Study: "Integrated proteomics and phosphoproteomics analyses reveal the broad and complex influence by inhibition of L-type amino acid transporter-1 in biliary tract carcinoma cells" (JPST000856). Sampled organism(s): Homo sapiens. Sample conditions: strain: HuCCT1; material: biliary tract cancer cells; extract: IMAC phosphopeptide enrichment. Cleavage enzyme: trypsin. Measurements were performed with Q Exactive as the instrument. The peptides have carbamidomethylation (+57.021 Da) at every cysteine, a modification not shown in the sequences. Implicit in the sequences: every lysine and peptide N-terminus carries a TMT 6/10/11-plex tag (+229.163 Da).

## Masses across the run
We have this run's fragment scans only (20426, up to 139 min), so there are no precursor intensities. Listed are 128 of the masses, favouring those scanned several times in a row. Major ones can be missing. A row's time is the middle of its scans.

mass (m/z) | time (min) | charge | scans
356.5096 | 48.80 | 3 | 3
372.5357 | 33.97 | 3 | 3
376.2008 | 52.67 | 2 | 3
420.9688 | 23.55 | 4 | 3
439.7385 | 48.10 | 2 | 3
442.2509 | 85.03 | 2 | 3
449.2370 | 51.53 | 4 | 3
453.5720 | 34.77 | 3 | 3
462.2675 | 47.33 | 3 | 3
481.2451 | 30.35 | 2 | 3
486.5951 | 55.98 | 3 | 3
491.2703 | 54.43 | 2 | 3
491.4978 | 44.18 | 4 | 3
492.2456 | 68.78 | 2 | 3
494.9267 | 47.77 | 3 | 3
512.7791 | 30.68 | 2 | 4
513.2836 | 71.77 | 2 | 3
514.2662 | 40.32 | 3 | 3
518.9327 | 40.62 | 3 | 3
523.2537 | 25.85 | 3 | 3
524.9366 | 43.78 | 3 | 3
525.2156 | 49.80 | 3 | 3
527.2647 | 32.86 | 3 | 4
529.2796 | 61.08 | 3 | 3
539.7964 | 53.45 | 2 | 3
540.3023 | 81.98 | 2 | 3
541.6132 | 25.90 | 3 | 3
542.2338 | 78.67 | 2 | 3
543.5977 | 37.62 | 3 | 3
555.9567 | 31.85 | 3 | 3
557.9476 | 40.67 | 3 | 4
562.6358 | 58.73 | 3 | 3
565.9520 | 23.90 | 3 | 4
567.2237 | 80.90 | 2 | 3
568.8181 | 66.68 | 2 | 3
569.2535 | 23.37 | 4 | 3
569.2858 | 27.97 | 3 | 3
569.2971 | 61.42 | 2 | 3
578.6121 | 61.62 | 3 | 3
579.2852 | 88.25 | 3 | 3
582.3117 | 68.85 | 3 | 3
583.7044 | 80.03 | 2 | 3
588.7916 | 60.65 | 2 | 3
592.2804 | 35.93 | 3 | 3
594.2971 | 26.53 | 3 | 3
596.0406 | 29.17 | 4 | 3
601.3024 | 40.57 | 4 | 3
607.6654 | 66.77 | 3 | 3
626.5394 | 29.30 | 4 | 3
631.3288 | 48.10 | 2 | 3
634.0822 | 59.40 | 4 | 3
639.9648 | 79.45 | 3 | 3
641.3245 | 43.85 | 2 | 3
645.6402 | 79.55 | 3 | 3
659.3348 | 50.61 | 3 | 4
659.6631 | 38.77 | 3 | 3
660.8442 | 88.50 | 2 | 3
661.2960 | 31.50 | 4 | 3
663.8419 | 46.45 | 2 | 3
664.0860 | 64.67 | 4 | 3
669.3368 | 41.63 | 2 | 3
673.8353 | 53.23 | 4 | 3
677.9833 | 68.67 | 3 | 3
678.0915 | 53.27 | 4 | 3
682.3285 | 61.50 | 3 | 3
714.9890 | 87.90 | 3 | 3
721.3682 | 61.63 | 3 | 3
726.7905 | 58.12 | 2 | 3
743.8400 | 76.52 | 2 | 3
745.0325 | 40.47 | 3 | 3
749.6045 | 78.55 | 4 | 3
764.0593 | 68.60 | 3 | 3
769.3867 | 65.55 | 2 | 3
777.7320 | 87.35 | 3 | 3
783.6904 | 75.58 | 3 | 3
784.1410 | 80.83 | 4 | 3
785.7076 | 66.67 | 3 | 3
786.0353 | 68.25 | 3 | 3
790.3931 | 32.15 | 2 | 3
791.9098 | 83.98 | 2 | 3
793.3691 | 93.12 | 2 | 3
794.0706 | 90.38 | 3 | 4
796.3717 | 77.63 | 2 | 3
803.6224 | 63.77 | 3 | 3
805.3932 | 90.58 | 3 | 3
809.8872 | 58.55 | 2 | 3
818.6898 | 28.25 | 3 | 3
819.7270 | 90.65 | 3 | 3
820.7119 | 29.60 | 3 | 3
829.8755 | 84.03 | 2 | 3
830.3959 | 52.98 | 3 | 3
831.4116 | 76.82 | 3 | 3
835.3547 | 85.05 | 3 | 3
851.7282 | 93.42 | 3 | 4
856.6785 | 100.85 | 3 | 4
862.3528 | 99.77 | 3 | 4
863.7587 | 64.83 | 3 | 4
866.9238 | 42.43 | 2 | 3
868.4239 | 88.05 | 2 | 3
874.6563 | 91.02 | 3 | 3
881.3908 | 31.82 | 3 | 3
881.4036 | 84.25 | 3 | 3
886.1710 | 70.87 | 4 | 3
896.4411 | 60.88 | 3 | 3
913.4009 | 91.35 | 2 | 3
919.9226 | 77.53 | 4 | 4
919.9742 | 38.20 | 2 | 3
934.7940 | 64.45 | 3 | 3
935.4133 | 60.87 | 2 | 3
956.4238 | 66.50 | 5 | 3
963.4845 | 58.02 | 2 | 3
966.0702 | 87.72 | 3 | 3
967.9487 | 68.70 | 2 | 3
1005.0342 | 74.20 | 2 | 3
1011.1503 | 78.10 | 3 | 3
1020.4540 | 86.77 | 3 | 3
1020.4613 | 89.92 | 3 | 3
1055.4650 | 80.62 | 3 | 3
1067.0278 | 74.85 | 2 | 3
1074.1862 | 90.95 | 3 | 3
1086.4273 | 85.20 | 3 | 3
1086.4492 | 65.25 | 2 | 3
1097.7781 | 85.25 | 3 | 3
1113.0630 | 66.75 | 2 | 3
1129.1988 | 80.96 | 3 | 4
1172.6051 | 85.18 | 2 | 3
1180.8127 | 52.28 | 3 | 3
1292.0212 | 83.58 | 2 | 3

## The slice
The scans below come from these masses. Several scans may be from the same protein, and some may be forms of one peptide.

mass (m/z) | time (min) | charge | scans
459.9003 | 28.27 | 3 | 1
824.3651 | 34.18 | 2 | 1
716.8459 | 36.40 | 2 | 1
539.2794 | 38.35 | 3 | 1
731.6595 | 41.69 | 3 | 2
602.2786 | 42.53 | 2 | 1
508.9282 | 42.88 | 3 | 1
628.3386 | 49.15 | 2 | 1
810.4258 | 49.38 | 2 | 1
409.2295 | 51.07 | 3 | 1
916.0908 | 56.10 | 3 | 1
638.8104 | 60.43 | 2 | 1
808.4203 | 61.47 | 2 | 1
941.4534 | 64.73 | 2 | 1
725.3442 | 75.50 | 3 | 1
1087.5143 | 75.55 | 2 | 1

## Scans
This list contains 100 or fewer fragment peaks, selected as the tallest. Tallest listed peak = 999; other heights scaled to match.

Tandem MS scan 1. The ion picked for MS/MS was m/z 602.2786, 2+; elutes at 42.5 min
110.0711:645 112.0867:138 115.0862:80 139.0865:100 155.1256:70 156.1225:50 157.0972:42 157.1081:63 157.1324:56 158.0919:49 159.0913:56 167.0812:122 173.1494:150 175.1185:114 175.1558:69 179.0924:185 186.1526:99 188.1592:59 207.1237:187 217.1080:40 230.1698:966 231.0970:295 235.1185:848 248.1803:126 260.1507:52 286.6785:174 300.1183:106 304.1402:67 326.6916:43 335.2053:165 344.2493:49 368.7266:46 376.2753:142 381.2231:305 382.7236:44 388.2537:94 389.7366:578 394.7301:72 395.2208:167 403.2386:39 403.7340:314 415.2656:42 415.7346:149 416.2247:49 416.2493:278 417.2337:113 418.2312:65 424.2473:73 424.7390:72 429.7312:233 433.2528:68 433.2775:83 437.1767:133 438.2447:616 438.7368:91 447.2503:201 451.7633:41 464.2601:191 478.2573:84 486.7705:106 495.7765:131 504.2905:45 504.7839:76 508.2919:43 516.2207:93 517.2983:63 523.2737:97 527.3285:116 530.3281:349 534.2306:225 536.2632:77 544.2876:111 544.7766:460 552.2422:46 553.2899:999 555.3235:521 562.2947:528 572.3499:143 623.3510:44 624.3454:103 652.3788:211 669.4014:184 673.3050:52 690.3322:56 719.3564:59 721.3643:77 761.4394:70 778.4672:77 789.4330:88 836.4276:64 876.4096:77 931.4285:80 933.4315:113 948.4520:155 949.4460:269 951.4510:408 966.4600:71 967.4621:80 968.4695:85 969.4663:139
Ranked matches: no confident match

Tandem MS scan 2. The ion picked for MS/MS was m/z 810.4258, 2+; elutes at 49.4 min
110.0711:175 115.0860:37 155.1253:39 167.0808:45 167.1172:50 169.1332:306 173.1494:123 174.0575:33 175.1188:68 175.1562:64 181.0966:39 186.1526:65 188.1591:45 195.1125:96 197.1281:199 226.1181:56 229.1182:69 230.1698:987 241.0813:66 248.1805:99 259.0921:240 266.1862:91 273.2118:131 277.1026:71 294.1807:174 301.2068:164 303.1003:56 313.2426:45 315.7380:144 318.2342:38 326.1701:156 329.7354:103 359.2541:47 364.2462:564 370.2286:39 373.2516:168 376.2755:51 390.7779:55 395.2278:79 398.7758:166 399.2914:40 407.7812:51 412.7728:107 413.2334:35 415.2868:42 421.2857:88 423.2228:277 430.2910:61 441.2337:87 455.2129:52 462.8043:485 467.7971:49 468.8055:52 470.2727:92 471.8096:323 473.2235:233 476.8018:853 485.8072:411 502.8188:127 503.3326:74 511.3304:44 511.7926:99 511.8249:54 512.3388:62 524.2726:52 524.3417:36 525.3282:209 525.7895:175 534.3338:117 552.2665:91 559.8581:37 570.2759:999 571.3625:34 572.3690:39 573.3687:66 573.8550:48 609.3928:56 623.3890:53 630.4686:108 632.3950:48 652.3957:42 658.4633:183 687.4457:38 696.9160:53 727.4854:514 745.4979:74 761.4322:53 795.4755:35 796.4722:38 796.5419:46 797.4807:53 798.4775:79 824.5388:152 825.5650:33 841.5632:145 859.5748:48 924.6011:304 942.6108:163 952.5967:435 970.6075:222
Ranked matches:
1. AKS[Phospho]PQPPVEE [99%]
From: Heterogeneous nuclear ribonucleoprotein U (HNRNPU, Q00839)
Fragment matches:
- 230.1698: cleaved tag
- 259.0921: y2-18
- 273.2118: a1
- 277.1026: y2
- 294.1807: int PPV
- 301.2068: b1
- 326.1701: int PVE
- 423.2228: int PPVE
- 455.2129: y4-18
- 473.2235: y4
- 476.8018: b5-98^2+
- 525.3282: b6-98^2+
- 525.7895: b5^2+
- 552.2665: y5-18
- 570.2759: y5
- 573.8550: b7-98^2+
- 623.3890: b8-98^2+
- 630.4686: a2
- 658.4633: b2
- 727.4854: b3-98
- 761.4322: precursor-98^2+
- 824.5388: b4-98
- 952.5967: b5-98

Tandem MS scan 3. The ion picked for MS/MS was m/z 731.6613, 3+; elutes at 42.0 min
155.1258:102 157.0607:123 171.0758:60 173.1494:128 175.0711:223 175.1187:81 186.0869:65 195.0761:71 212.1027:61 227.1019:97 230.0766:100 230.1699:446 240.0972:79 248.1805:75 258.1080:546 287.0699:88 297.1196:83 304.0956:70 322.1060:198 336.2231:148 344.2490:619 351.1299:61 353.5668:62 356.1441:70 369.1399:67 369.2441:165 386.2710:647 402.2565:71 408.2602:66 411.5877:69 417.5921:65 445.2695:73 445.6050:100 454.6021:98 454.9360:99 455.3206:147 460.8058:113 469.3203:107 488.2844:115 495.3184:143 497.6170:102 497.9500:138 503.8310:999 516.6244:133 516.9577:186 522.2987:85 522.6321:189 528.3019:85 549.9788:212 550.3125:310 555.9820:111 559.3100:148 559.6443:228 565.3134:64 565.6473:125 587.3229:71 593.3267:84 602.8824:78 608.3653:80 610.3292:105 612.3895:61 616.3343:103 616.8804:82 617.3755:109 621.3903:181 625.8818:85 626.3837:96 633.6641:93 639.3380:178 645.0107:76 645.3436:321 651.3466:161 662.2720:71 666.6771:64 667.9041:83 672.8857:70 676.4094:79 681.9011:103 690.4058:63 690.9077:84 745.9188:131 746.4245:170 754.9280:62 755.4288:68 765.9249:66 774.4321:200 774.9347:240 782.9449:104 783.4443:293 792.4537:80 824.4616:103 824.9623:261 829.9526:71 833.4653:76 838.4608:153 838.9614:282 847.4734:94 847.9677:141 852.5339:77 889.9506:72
Ranked matches:
1. RPPKS[Phospho]PEEEGQM[Oxidation]S[Phospho]S [80%]
2. RPPKS[Phospho]PEEEGQM[Oxidation]SS[Phospho] [20%]
The doubt is over which residue is modified.
From: Serine/arginine-rich splicing factor 8 (SRSF8, Q9BRL6)
Fragment matches, taking the likeliest candidate:
- 175.0711: y2-98
- 230.1699: cleaved tag
- 322.1060: y3-98
- 356.1441: int PEE
- 386.2710: b1
- 455.3206: a2
- 460.8058: b4-17^2+
- 469.3203: b4^2+
- 503.8310: b5-98^2+
- 616.8804: b7-98^2+
- 745.9188: b9-98^2+
- 746.4245: b9-98^2+ iso1
- 774.4321: b10-98^2+
- 774.9347: b10-98^2+ iso1
- 838.4608: b11-98^2+
- 838.9614: b11-98^2+ iso1

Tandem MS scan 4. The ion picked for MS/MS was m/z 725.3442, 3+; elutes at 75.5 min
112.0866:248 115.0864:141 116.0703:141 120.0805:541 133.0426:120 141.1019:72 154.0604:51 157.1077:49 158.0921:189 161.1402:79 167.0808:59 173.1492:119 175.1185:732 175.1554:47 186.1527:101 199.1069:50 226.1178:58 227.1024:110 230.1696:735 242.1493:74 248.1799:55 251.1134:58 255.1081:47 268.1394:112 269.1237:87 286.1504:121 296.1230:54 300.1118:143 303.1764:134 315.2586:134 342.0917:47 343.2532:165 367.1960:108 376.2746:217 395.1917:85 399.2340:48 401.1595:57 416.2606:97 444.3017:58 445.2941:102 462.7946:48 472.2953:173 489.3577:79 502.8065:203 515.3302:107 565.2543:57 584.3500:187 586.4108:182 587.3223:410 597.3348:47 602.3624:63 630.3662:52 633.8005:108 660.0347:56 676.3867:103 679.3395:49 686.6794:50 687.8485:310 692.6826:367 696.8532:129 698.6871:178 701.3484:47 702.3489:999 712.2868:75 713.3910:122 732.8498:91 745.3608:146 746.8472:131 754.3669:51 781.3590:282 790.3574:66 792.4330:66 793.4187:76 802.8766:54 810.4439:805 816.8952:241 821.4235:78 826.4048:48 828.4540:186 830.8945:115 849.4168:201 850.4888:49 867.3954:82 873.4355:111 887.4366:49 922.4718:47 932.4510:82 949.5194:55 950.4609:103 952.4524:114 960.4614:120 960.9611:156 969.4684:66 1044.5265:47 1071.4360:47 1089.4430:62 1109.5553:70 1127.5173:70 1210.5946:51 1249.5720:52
Ranked matches:
1. LEDDFTCRPES[Phospho]VLQR [99%]
From: Zinc finger protein 202 (ZNF202, O95125)
Fragment matches:
- 112.0866: Imm-R-17
- 120.0805: Imm-F
- 133.0426: Imm-C(cam)
- 157.1077: y1-18
- 158.0921: y1-17
- 175.1185: y1
- 199.1069: int PE-28
- 227.1024: int PE
- 230.1696: cleaved tag
- 242.1493: int LQ
- 286.1504: y2-17
- 303.1764: y2
- 315.2586: a1
- 343.2532: b1
- 399.2340: y3-17
- 416.2606: y3
- 444.3017: a2
- 472.2953: b2
- 515.3302: y4
- 565.2543: int FTCR
- 584.3500: y5-98
- 587.3223: b3
- 633.8005: b8^2+
- 687.8485: y11-98^2+
- 692.6826: precursor-98^3+
- 702.3489: b4
- 713.3910: y6-98
- 745.3608: y12-98^2+
- 746.8472: b10^2+
- 781.3590: b11-98^2+
- 802.8766: y13-98^2+
- 810.4439: y7-98
- 821.4235: a5
- 830.8945: b12-98^2+
- 849.4168: b5
- 867.3954: y14-98^2+
- 887.4366: b13-98^2+
- 922.4718: a6
- 932.4510: b6-18
- 950.4609: b6
- 1249.5720: b8-17

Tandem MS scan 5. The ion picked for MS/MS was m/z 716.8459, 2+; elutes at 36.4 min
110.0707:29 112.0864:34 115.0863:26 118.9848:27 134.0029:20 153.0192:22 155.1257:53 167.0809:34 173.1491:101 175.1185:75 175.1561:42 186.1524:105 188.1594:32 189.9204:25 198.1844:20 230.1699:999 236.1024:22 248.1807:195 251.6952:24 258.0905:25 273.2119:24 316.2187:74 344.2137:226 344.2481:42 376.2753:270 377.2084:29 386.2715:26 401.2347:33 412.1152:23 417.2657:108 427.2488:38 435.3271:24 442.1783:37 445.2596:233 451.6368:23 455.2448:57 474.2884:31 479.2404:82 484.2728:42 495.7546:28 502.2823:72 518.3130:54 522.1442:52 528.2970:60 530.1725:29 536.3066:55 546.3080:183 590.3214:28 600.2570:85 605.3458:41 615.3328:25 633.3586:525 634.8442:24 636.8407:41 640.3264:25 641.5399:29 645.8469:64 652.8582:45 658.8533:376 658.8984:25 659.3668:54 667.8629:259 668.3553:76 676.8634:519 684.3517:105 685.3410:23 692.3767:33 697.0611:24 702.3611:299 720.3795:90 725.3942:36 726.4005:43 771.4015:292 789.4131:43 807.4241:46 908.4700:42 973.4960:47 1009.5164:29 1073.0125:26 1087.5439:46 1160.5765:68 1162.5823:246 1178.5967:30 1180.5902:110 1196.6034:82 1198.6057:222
Ranked matches:
1. NTTS[Phospho]SPCK [50%]
2. NTTSS[Phospho]PCK [30%]
3. NTT[Phospho]SSPCK [10%]
4. NT[Phospho]TSSPCK [5%]
The doubt is over which residue is modified.
From: Retinoic acid-induced protein 1 (RAI1, Q7Z5J4)
Fragment matches, taking the likeliest candidate:
- 230.1699: cleaved tag
- 316.2187: a1
- 344.2137: b1
- 376.2753: y1
- 417.2657: a2
- 427.2488: b2-18
- 445.2596: b2
- 518.3130: a3
- 528.2970: b3-18
- 536.3066: y2
- 546.3080: b3
- 615.3328: b4-98
- 633.3586: y3
- 667.8629: precursor-98^2+
- 702.3611: b5-98
- 789.4131: y5-98

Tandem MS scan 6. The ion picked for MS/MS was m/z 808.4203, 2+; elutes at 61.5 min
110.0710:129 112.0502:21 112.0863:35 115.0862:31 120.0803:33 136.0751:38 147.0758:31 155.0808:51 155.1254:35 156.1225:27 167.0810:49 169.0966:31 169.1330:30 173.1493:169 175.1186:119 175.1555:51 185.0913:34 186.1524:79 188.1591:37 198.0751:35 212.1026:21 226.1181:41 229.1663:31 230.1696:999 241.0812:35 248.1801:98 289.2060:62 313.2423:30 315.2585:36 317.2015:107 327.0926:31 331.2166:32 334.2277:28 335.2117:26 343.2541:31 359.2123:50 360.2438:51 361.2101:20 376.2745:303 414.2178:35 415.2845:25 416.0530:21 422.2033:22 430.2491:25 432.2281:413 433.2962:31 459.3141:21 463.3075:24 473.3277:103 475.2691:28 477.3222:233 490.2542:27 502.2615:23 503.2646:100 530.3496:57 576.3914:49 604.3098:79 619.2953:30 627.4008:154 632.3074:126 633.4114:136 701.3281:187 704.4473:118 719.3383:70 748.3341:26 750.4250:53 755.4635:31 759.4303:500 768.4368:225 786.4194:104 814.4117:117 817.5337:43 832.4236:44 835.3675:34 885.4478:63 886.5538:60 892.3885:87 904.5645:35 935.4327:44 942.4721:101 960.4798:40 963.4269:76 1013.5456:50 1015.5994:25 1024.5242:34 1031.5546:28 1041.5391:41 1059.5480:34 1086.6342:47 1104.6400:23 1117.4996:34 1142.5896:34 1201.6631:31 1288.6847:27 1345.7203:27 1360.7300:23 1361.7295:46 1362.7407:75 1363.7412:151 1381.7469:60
Ranked matches:
1. SDAES[Phospho]LAGVTK [99%]
From: Tyrosine-protein phosphatase non-receptor type 13 (PTPN13, Q12923)
Fragment matches:
- 230.1696: cleaved tag
- 289.2060: a1
- 317.2015: b1
- 376.2745: y1
- 414.2178: b2-18
- 432.2281: b2
- 459.3141: y2-18
- 475.2691: a3
- 477.3222: y2
- 503.2646: b3
- 576.3914: y3
- 604.3098: a4
- 632.3074: b4
- 633.4114: y4
- 701.3281: b5-98
- 704.4473: y5
- 759.4303: precursor-98^2+
- 814.4117: b6-98
- 817.5337: y6
- 885.4478: b7-98
- 886.5538: y7-98
- 942.4721: b8-98
- 1015.5994: y8-98
- 1041.5391: b9-98
- 1086.6342: y9-98
- 1142.5896: b10-98
- 1201.6631: y10-98

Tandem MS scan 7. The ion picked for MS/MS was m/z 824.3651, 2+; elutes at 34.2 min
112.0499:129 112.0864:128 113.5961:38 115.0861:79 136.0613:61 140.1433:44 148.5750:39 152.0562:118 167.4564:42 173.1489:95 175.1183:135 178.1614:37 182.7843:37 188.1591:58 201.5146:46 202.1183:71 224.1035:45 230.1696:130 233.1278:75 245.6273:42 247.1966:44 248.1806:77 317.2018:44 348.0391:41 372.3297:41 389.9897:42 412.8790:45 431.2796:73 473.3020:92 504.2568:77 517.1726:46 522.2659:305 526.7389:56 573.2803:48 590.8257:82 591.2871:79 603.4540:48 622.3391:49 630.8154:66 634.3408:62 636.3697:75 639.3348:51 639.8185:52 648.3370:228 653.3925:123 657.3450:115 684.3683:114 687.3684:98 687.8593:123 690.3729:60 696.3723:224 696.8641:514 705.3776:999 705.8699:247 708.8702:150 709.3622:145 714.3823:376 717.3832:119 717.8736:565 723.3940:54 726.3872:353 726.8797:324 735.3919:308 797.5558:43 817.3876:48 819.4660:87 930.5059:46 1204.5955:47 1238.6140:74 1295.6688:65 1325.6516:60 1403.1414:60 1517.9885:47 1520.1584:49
Ranked matches:
1. SRYS[Phospho]RS[Phospho]PYSR [80%]
2. SRY[Phospho]SRS[Phospho]PYSR [15%]
The doubt is over which residue is modified.
From: Serine/arginine-rich splicing factor 8 (SRSF8, Q9BRL6)
Fragment matches, taking the likeliest candidate:
- 112.0864: Imm-R-17
- 175.1183: y1
- 230.1696: cleaved tag
- 317.2018: b1
- 473.3020: b2
- 504.2568: y4-18
- 522.2659: y4
- 591.2871: y5-98
- 636.3697: b3

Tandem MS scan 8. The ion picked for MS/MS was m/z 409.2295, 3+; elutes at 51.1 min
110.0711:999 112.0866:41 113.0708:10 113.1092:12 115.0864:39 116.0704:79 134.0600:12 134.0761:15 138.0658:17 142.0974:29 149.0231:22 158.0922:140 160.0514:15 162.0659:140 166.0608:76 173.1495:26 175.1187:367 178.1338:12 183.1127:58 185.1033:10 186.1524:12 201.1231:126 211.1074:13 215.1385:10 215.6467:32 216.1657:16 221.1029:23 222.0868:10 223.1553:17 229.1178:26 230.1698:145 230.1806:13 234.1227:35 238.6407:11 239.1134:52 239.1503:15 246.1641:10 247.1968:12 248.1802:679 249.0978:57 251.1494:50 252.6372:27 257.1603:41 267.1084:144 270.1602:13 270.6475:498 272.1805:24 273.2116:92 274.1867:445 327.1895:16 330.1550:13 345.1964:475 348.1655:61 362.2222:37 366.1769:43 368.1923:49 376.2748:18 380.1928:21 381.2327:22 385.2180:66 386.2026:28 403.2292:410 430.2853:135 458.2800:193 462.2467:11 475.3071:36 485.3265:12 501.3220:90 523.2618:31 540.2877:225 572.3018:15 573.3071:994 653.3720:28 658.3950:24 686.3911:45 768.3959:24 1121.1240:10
Ranked matches:
1. DIDIHEVR [99%]
From: Heterogeneous nuclear ribonucleoprotein U (HNRNPU, Q00839)
Fragment matches:
- 110.0711: Imm-H
- 112.0866: Imm-R-17
- 158.0922: y1-17
- 175.1187: y1
- 201.1231: int ID-28
- 223.1553: int IH-28
- 229.1178: int ID
- 230.1698: cleaved tag
- 239.1134: int HE-28
- 249.0978: int HE-18
- 251.1494: int IH
- 257.1603: y2-17
- 267.1084: int HE
- 270.6475: y4^2+
- 274.1867: y2
- 327.1895: y5^2+
- 345.1964: b1
- 366.1769: int DIH
- 380.1928: int IHE
- 385.2180: y3-18
- 386.2026: y3-17
- 403.2292: y3
- 430.2853: a2
- 458.2800: b2
- 523.2618: y4-17
- 540.2877: y4
- 573.3071: b3
- 653.3720: y5
- 658.3950: a4
- 686.3911: b4
- 768.3959: y6

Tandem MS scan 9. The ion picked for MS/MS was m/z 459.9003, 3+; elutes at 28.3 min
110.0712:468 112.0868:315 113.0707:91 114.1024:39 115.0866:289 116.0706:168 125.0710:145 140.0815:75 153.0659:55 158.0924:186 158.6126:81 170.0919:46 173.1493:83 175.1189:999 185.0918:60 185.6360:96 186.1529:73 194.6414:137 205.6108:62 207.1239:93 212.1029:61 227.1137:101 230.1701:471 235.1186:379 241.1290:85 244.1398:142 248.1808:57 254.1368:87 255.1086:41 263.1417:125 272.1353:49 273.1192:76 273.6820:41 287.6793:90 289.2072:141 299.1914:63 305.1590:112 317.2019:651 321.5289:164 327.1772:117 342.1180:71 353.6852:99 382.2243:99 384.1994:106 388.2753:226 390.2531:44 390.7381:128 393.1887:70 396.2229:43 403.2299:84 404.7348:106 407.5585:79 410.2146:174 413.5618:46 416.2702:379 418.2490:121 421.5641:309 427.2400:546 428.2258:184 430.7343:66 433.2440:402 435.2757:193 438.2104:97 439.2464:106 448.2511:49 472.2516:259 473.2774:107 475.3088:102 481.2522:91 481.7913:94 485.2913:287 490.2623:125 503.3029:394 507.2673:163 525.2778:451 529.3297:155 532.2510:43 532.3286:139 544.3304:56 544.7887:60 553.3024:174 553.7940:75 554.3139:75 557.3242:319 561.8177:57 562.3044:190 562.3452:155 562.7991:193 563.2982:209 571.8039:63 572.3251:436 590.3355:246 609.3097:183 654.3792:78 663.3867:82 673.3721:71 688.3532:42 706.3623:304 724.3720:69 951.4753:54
Ranked matches:
1. STRPHS[Phospho]LDR [99%]
From: Innate immunity activator protein (INAVA, Q3KP66)
Fragment matches:
- 110.0712: Imm-H
- 112.0868: Imm-R-17
- 158.0924: y1-17
- 175.1189: y1
- 230.1701: cleaved tag
- 272.1353: y2-18
- 273.1192: y2-17
- 287.6793: b3^2+
- 289.2072: a1
- 305.1590: y5-98^2+
- 317.2019: b1
- 353.6852: y6-98^2+
- 390.2531: a2
- 396.2229: b5-17^2+
- 403.2299: y3
- 404.7348: b5^2+
- 418.2490: b2
- 427.2400: precursor-98^3+
- 439.2464: b6-98^2+
- 472.2516: y4-98
- 553.3024: b8-98^2+
- 557.3242: b3-17
- 609.3097: y5-98
- 654.3792: b4-17
- 706.3623: y6-98

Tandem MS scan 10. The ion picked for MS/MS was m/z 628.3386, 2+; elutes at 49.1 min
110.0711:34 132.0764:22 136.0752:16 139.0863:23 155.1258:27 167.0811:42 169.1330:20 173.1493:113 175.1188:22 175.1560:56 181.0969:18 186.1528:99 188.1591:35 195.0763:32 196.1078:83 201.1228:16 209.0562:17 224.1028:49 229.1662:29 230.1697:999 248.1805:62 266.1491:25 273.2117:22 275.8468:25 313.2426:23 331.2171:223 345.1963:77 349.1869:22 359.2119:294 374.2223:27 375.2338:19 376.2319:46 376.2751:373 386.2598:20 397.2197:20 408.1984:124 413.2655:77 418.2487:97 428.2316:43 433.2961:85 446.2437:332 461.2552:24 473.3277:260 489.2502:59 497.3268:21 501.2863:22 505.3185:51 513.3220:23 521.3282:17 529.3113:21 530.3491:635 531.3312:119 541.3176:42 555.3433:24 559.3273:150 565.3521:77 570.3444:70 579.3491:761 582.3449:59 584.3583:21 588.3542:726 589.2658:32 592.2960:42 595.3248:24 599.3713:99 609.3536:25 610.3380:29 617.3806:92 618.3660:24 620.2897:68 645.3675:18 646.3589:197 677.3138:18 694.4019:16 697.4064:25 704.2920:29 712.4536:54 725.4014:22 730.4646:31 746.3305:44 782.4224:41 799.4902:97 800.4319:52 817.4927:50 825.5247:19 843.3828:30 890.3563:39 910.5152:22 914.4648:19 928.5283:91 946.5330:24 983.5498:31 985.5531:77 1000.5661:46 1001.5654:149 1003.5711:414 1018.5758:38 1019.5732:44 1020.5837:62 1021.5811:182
Ranked matches:
1. ESLS[Phospho]PGK [98%]
From: Nexilin (NEXN, Q0ZGT2)
Fragment matches:
- 230.1697: cleaved tag
- 331.2171: a1
- 359.2119: b1
- 376.2751: y1
- 418.2487: a2
- 428.2316: b2-18
- 433.2961: y2
- 446.2437: b2
- 513.3220: y3-17
- 530.3491: y3
- 531.3312: a3
- 541.3176: b3-18
- 559.3273: b3
- 579.3491: precursor-98^2+
- 599.3713: y4-98
- 712.4536: y5-98
- 725.4014: b5-98
- 782.4224: b6-98
- 799.4902: y6-98

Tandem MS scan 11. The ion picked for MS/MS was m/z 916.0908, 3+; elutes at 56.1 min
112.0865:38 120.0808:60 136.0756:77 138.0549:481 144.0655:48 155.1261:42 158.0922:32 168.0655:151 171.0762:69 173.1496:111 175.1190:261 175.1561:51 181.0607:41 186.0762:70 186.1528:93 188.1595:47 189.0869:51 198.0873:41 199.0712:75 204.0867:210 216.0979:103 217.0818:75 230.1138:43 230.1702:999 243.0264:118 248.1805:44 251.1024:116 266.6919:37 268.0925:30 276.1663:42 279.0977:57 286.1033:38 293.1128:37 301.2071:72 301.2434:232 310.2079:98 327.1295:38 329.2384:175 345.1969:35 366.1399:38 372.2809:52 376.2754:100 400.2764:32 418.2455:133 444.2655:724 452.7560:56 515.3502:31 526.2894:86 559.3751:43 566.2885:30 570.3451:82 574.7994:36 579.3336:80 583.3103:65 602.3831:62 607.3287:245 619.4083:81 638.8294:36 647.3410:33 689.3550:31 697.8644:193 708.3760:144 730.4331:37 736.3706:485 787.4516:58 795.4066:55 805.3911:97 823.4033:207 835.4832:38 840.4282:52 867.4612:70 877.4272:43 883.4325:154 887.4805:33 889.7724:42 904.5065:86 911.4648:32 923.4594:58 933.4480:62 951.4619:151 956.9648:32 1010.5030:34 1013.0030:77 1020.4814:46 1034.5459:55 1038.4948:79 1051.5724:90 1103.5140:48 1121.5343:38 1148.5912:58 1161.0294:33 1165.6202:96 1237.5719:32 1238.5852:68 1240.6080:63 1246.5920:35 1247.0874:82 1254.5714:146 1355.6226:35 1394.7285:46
Ranked matches:
1. VDYESQSTDTQNFS[Phospho]SESKR [98%]
From: Insulin-like growth factor-binding protein 3 (IGFBP3, P17936)
Fragment matches:
- 112.0865: Imm-R-17
- 120.0808: Imm-F
- 136.0756: Imm-Y
- 158.0922: y1-17
- 171.0762: int ST-18
- 175.1190: y1
- 189.0869: int ST
- 198.0873: int SQ-18
- 199.0712: int ES-18
- 216.0979: int SQ
- 217.0818: int ES
- 230.1138: int TQ
- 230.1702: cleaved tag
- 251.1024: int DY-28
- 266.6919: y2^2+
- 279.0977: int DY
- 293.1128: int YE
- 301.2434: a1
- 310.2079: y3^2+
- 329.2384: b1
- 418.2455: y5^2+
- 444.2655: b2
- 452.7560: y6-98^2+
- 515.3502: y2-17
- 526.2894: y7-98^2+
- 579.3336: a3
- 583.3103: y8-98^2+
- 602.3831: y3-17
- 607.3287: b3
- 619.4083: y3
- 647.3410: y9-98^2+
- 697.8644: y10-98^2+
- 708.3760: a4
- 736.3706: b4
- 795.4066: a5
- 805.3911: b5-18
- 823.4033: b5
- 835.4832: y5
- 883.4325: precursor-98^3+
- 904.5065: y6-98
- 933.4480: b6-18
- 951.4619: b6
- 956.9648: y15-98^2+
- 1010.5030: a7
- 1020.4814: b7-18
- 1038.4948: b7
- 1051.5724: y7-98
- 1121.5343: b8-18
- 1165.6202: y8-98
- 1254.5714: b9
- 1355.6226: b10
- 1394.7285: y10-98

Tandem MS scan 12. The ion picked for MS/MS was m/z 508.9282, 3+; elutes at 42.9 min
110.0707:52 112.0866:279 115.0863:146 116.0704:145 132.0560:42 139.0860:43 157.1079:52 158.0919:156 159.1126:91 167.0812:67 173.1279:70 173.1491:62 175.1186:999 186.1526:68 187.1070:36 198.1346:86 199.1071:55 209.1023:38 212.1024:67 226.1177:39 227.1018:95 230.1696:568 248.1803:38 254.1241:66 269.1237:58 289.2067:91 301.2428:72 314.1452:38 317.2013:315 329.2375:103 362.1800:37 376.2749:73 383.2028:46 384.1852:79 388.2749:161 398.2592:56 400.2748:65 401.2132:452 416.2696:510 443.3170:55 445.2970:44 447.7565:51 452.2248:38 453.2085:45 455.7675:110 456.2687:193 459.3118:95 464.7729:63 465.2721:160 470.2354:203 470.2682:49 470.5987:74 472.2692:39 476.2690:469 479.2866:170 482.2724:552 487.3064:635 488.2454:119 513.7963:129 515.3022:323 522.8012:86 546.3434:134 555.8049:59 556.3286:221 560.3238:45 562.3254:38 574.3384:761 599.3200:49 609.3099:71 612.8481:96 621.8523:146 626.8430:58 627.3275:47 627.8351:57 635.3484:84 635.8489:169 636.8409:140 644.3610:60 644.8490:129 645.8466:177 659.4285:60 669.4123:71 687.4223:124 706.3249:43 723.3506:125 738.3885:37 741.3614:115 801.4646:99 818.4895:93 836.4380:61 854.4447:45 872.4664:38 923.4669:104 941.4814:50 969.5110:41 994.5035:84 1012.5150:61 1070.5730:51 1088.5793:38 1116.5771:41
Ranked matches:
1. SVASLNRS[Phospho]PER [99%]
From: Tyrosine-protein phosphatase non-receptor type 13 (PTPN13, Q12923)
Fragment matches:
- 112.0866: Imm-R-17
- 157.1079: y1-18
- 158.0919: y1-17
- 175.1186: y1
- 199.1071: int PE-28
- 227.1018: int PE
- 230.1696: cleaved tag
- 289.2067: a1
- 317.2013: b1
- 383.2028: y3-18
- 384.1852: y3-17
- 388.2749: a2
- 398.2592: b2-18
- 401.2132: y3
- 416.2696: b2
- 459.3118: a3
- 470.2354: y4-98
- 476.2690: precursor-98^3+
- 479.2866: b7^2+
- 487.3064: b3
- 513.7963: b8-98^2+
- 546.3434: a4
- 555.8049: y10-98^2+
- 556.3286: b4-18
- 562.3254: b9-98^2+
- 574.3384: b4
- 626.8430: b10-98^2+
- 659.4285: a5
- 669.4123: b5-18
- 687.4223: b5
- 801.4646: b6

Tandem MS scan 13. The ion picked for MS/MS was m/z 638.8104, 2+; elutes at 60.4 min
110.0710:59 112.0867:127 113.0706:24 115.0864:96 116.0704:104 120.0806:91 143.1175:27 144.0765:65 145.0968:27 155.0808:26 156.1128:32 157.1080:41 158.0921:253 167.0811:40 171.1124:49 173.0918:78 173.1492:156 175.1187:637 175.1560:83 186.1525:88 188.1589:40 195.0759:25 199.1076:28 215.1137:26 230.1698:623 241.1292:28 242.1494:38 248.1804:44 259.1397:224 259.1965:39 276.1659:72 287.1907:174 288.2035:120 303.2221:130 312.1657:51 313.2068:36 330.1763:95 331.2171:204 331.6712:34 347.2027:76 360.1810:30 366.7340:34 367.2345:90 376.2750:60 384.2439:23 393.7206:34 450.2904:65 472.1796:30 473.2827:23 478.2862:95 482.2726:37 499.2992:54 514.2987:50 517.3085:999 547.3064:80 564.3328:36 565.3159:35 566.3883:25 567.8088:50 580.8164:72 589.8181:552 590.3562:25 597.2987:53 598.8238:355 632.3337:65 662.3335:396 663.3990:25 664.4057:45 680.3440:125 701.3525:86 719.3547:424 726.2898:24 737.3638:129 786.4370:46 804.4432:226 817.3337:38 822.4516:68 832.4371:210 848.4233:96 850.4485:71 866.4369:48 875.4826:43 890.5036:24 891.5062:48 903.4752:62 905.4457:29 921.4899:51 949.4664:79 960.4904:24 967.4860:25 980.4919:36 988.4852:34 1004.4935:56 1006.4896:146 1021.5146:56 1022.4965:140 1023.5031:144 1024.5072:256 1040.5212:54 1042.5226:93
Ranked matches:
1. TFS[Phospho]DGLATR [99%]
From: Pleckstrin homology-like domain family B member 1 (PHLDB1, Q86UU1)
Fragment matches:
- 112.0867: Imm-R-17
- 120.0806: Imm-F
- 143.1175: int GL-28
- 145.0968: int AT-28
- 155.0808: int AT-18
- 157.1080: y1-18
- 158.0921: y1-17
- 171.1124: int GL
- 173.0918: int AT
- 175.1187: y1
- 230.1698: cleaved tag
- 242.1494: int GLA
- 259.1397: y2-17
- 276.1659: y2
- 303.2221: a1
- 330.1763: y3-17
- 331.2171: b1
- 347.2027: y3
- 450.2904: a2
- 478.2862: b2
- 499.2992: y5-18
- 517.3085: y5
- 547.3064: b3-98
- 589.8181: precursor-98^2+
- 632.3337: y6
- 662.3335: b4-98
- 701.3525: y7-98
- 719.3547: b5-98
- 817.3337: b5
- 832.4371: b6-98
- 848.4233: y8-98
- 903.4752: b7-98

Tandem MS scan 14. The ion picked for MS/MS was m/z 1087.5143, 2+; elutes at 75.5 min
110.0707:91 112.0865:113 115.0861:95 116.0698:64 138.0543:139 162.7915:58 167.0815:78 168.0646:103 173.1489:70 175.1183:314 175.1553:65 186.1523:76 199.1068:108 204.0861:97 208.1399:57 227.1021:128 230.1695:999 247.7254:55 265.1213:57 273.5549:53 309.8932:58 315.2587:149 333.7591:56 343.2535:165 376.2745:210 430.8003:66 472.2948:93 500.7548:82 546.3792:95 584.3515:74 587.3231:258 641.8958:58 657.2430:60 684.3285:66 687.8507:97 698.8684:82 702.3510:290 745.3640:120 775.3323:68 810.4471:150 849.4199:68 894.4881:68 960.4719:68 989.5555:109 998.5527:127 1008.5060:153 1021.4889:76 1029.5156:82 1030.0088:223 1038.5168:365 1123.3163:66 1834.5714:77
Same neutral mass as scan 4, in a different charge state and at about the same time. Recurring here: that scan's b1, b2, b3, b4, b5 and y1.
Ranked matches:
1. LEDDFTCRPES[Phospho]VLQR [98%]
From: Zinc finger protein 202 (ZNF202, O95125)
Fragment matches:
- 112.0865: Imm-R-17
- 175.1183: y1
- 230.1695: cleaved tag
- 315.2587: a1
- 343.2535: b1
- 472.2948: b2
- 584.3515: y5-98
- 587.3231: b3
- 687.8507: y11-98^2+
- 702.3510: b4
- 745.3640: y12-98^2+
- 810.4471: y7-98
- 849.4199: b5
- 1038.5168: precursor-98^2+

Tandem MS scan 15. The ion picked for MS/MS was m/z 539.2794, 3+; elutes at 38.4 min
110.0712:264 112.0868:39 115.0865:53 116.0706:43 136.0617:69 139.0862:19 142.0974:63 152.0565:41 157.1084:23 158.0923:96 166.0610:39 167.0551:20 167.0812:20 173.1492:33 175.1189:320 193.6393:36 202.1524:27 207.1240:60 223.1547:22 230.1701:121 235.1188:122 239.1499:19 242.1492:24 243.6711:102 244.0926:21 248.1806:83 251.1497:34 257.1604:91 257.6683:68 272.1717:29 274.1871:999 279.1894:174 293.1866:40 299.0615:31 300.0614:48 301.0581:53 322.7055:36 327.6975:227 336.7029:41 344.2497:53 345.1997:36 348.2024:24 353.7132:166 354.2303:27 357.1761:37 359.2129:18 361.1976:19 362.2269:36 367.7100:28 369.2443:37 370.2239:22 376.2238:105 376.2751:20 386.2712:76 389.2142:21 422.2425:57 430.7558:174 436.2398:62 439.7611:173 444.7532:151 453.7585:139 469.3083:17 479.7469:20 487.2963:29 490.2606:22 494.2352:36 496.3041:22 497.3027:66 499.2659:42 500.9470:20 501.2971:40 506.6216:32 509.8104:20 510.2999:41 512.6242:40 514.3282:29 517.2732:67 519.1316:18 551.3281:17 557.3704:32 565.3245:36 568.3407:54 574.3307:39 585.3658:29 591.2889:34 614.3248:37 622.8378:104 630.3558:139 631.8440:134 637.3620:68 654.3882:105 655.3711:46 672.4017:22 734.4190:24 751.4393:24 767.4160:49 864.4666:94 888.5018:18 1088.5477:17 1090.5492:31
Ranked matches:
1. RQAS[Phospho]PHLQDVR [99%]
From: Nesprin-4 (SYNE4, Q8N205)
Fragment matches:
- 110.0712: Imm-H
- 112.0868: Imm-R-17
- 157.1084: y1-18
- 158.0923: y1-17
- 175.1189: y1
- 193.6393: b1^2+
- 207.1240: int PH-28
- 223.1547: int HL-28
- 230.1701: cleaved tag
- 235.1188: int PH
- 242.1492: int LQ
- 244.0926: int QD
- 251.1497: int HL
- 257.1604: y2-17
- 257.6683: b2^2+
- 274.1871: y2
- 293.1866: b3^2+
- 327.6975: b4-98^2+
- 348.2024: int PHL
- 357.1761: int LQD
- 376.2238: b5-98^2+
- 386.2712: b1
- 389.2142: y3
- 444.7532: b6-98^2+
- 494.2352: int HLQD
- 497.3027: b2-17
- 499.2659: y4-18
- 501.2971: b7-98^2+
- 506.6216: precursor-98^3+
- 514.3282: b2
- 517.2732: y4
- 557.3704: a3
- 565.3245: b8-98^2+
- 568.3407: b3-17
- 585.3658: b3
- 591.2889: int PHLQD
- 622.8378: b9-98^2+
- 630.3558: y5
- 654.3882: b4-98
- 751.4393: b5-98
- 767.4160: y6
- 864.4666: y7
- 888.5018: b6-98

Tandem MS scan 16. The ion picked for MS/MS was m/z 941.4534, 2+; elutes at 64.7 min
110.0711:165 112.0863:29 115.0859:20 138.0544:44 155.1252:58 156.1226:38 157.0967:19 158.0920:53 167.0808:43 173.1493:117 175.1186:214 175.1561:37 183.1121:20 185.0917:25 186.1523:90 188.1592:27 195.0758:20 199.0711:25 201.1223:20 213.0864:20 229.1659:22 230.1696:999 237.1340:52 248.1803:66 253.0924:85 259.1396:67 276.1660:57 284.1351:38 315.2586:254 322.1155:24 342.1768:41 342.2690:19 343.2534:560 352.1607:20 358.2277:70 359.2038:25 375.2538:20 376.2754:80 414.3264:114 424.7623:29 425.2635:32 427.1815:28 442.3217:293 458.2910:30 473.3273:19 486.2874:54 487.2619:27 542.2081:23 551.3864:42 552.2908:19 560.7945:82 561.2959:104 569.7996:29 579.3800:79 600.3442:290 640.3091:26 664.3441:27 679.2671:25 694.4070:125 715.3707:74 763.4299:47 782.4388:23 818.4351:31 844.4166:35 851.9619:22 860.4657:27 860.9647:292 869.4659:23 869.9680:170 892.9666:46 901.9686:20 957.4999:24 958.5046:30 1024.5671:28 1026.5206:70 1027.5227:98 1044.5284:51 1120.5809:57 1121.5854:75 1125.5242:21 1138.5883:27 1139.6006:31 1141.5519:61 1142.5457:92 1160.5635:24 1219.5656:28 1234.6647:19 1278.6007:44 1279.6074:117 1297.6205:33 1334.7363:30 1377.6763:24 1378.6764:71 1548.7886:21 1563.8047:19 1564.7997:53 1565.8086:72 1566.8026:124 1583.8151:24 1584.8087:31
Ranked matches:
1. LVHDS[Phospho]LEDLQM[Oxidation]TR [99%]
From: Polyamine-transporting ATPase 13A3 (ATP13A3, Q9H7F0)
Fragment matches:
- 110.0711: Imm-H
- 112.0863: Imm-R-17
- 158.0920: y1-17
- 175.1186: y1
- 230.1696: cleaved tag
- 259.1396: y2-17
- 276.1660: y2
- 315.2586: a1
- 343.2534: b1
- 352.1607: int VHD
- 359.2038: y3-64
- 414.3264: a2
- 442.3217: b2
- 487.2619: y4-64
- 551.3864: a3
- 560.7945: b8-98^2+
- 561.2959: b8-98^2+ iso1
- 579.3800: b3
- 600.3442: y5-64
- 664.3441: y5
- 694.4070: b4
- 715.3707: y6-64
- 763.4299: b5-98
- 844.4166: y7-64
- 957.4999: y8-64
- 1120.5809: b8-98
- 1121.5854: b8-98 iso1

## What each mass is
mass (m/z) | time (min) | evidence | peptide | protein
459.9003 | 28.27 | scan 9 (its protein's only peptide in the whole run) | STRPHS[Phospho]LDR | INAVA (rests on one peptide)
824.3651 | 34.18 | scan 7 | SRYS[Phospho]RS[Phospho]PYSR (site uncertain) | SRSF8
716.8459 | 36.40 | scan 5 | NTTS[Phospho]SPCK (site uncertain) | RAI1
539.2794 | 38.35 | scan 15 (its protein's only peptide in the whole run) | RQAS[Phospho]PHLQDVR | SYNE4 (rests on one peptide)
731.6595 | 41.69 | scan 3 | RPPKS[Phospho]PEEEGQM[Oxidation]S[Phospho]S (site uncertain) | SRSF8
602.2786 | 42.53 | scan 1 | unknown | -
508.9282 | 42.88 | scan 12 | SVASLNRS[Phospho]PER | PTPN13
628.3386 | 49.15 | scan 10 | ESLS[Phospho]PGK | NEXN
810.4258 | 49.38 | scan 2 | AKS[Phospho]PQPPVEE | HNRNPU
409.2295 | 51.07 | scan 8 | DIDIHEVR | HNRNPU
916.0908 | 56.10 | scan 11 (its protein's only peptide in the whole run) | VDYESQSTDTQNFS[Phospho]SESKR | IGFBP3 (rests on one peptide)
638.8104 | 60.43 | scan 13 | TFS[Phospho]DGLATR | PHLDB1
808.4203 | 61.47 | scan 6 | SDAES[Phospho]LAGVTK | PTPN13
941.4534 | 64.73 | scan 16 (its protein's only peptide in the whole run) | LVHDS[Phospho]LEDLQM[Oxidation]TR | ATP13A3 (rests on one peptide)
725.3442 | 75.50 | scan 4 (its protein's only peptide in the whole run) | LEDDFTCRPES[Phospho]VLQR | ZNF202 (rests on one peptide)
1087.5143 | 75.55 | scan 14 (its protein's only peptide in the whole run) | LEDDFTCRPES[Phospho]VLQR | ZNF202 (rests on one peptide)

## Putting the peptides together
- Scans 2 and 8: 2 peptides of Heterogeneous nuclear ribonucleoprotein U (HNRNPU, Q00839). These scans cover residues 269-278 and 353-360 of its 825 residues.
- Scans 3 and 7: 2 peptides of Serine/arginine-rich splicing factor 8 (SRSF8, Q9BRL6). These scans cover residues 153-162 and 269-282 of its 282 residues.
- Scans 6 and 12: 2 peptides of Tyrosine-protein phosphatase non-receptor type 13 (PTPN13, Q12923). These scans cover residues 1010-1020 and 1026-1036 of its 2485 residues.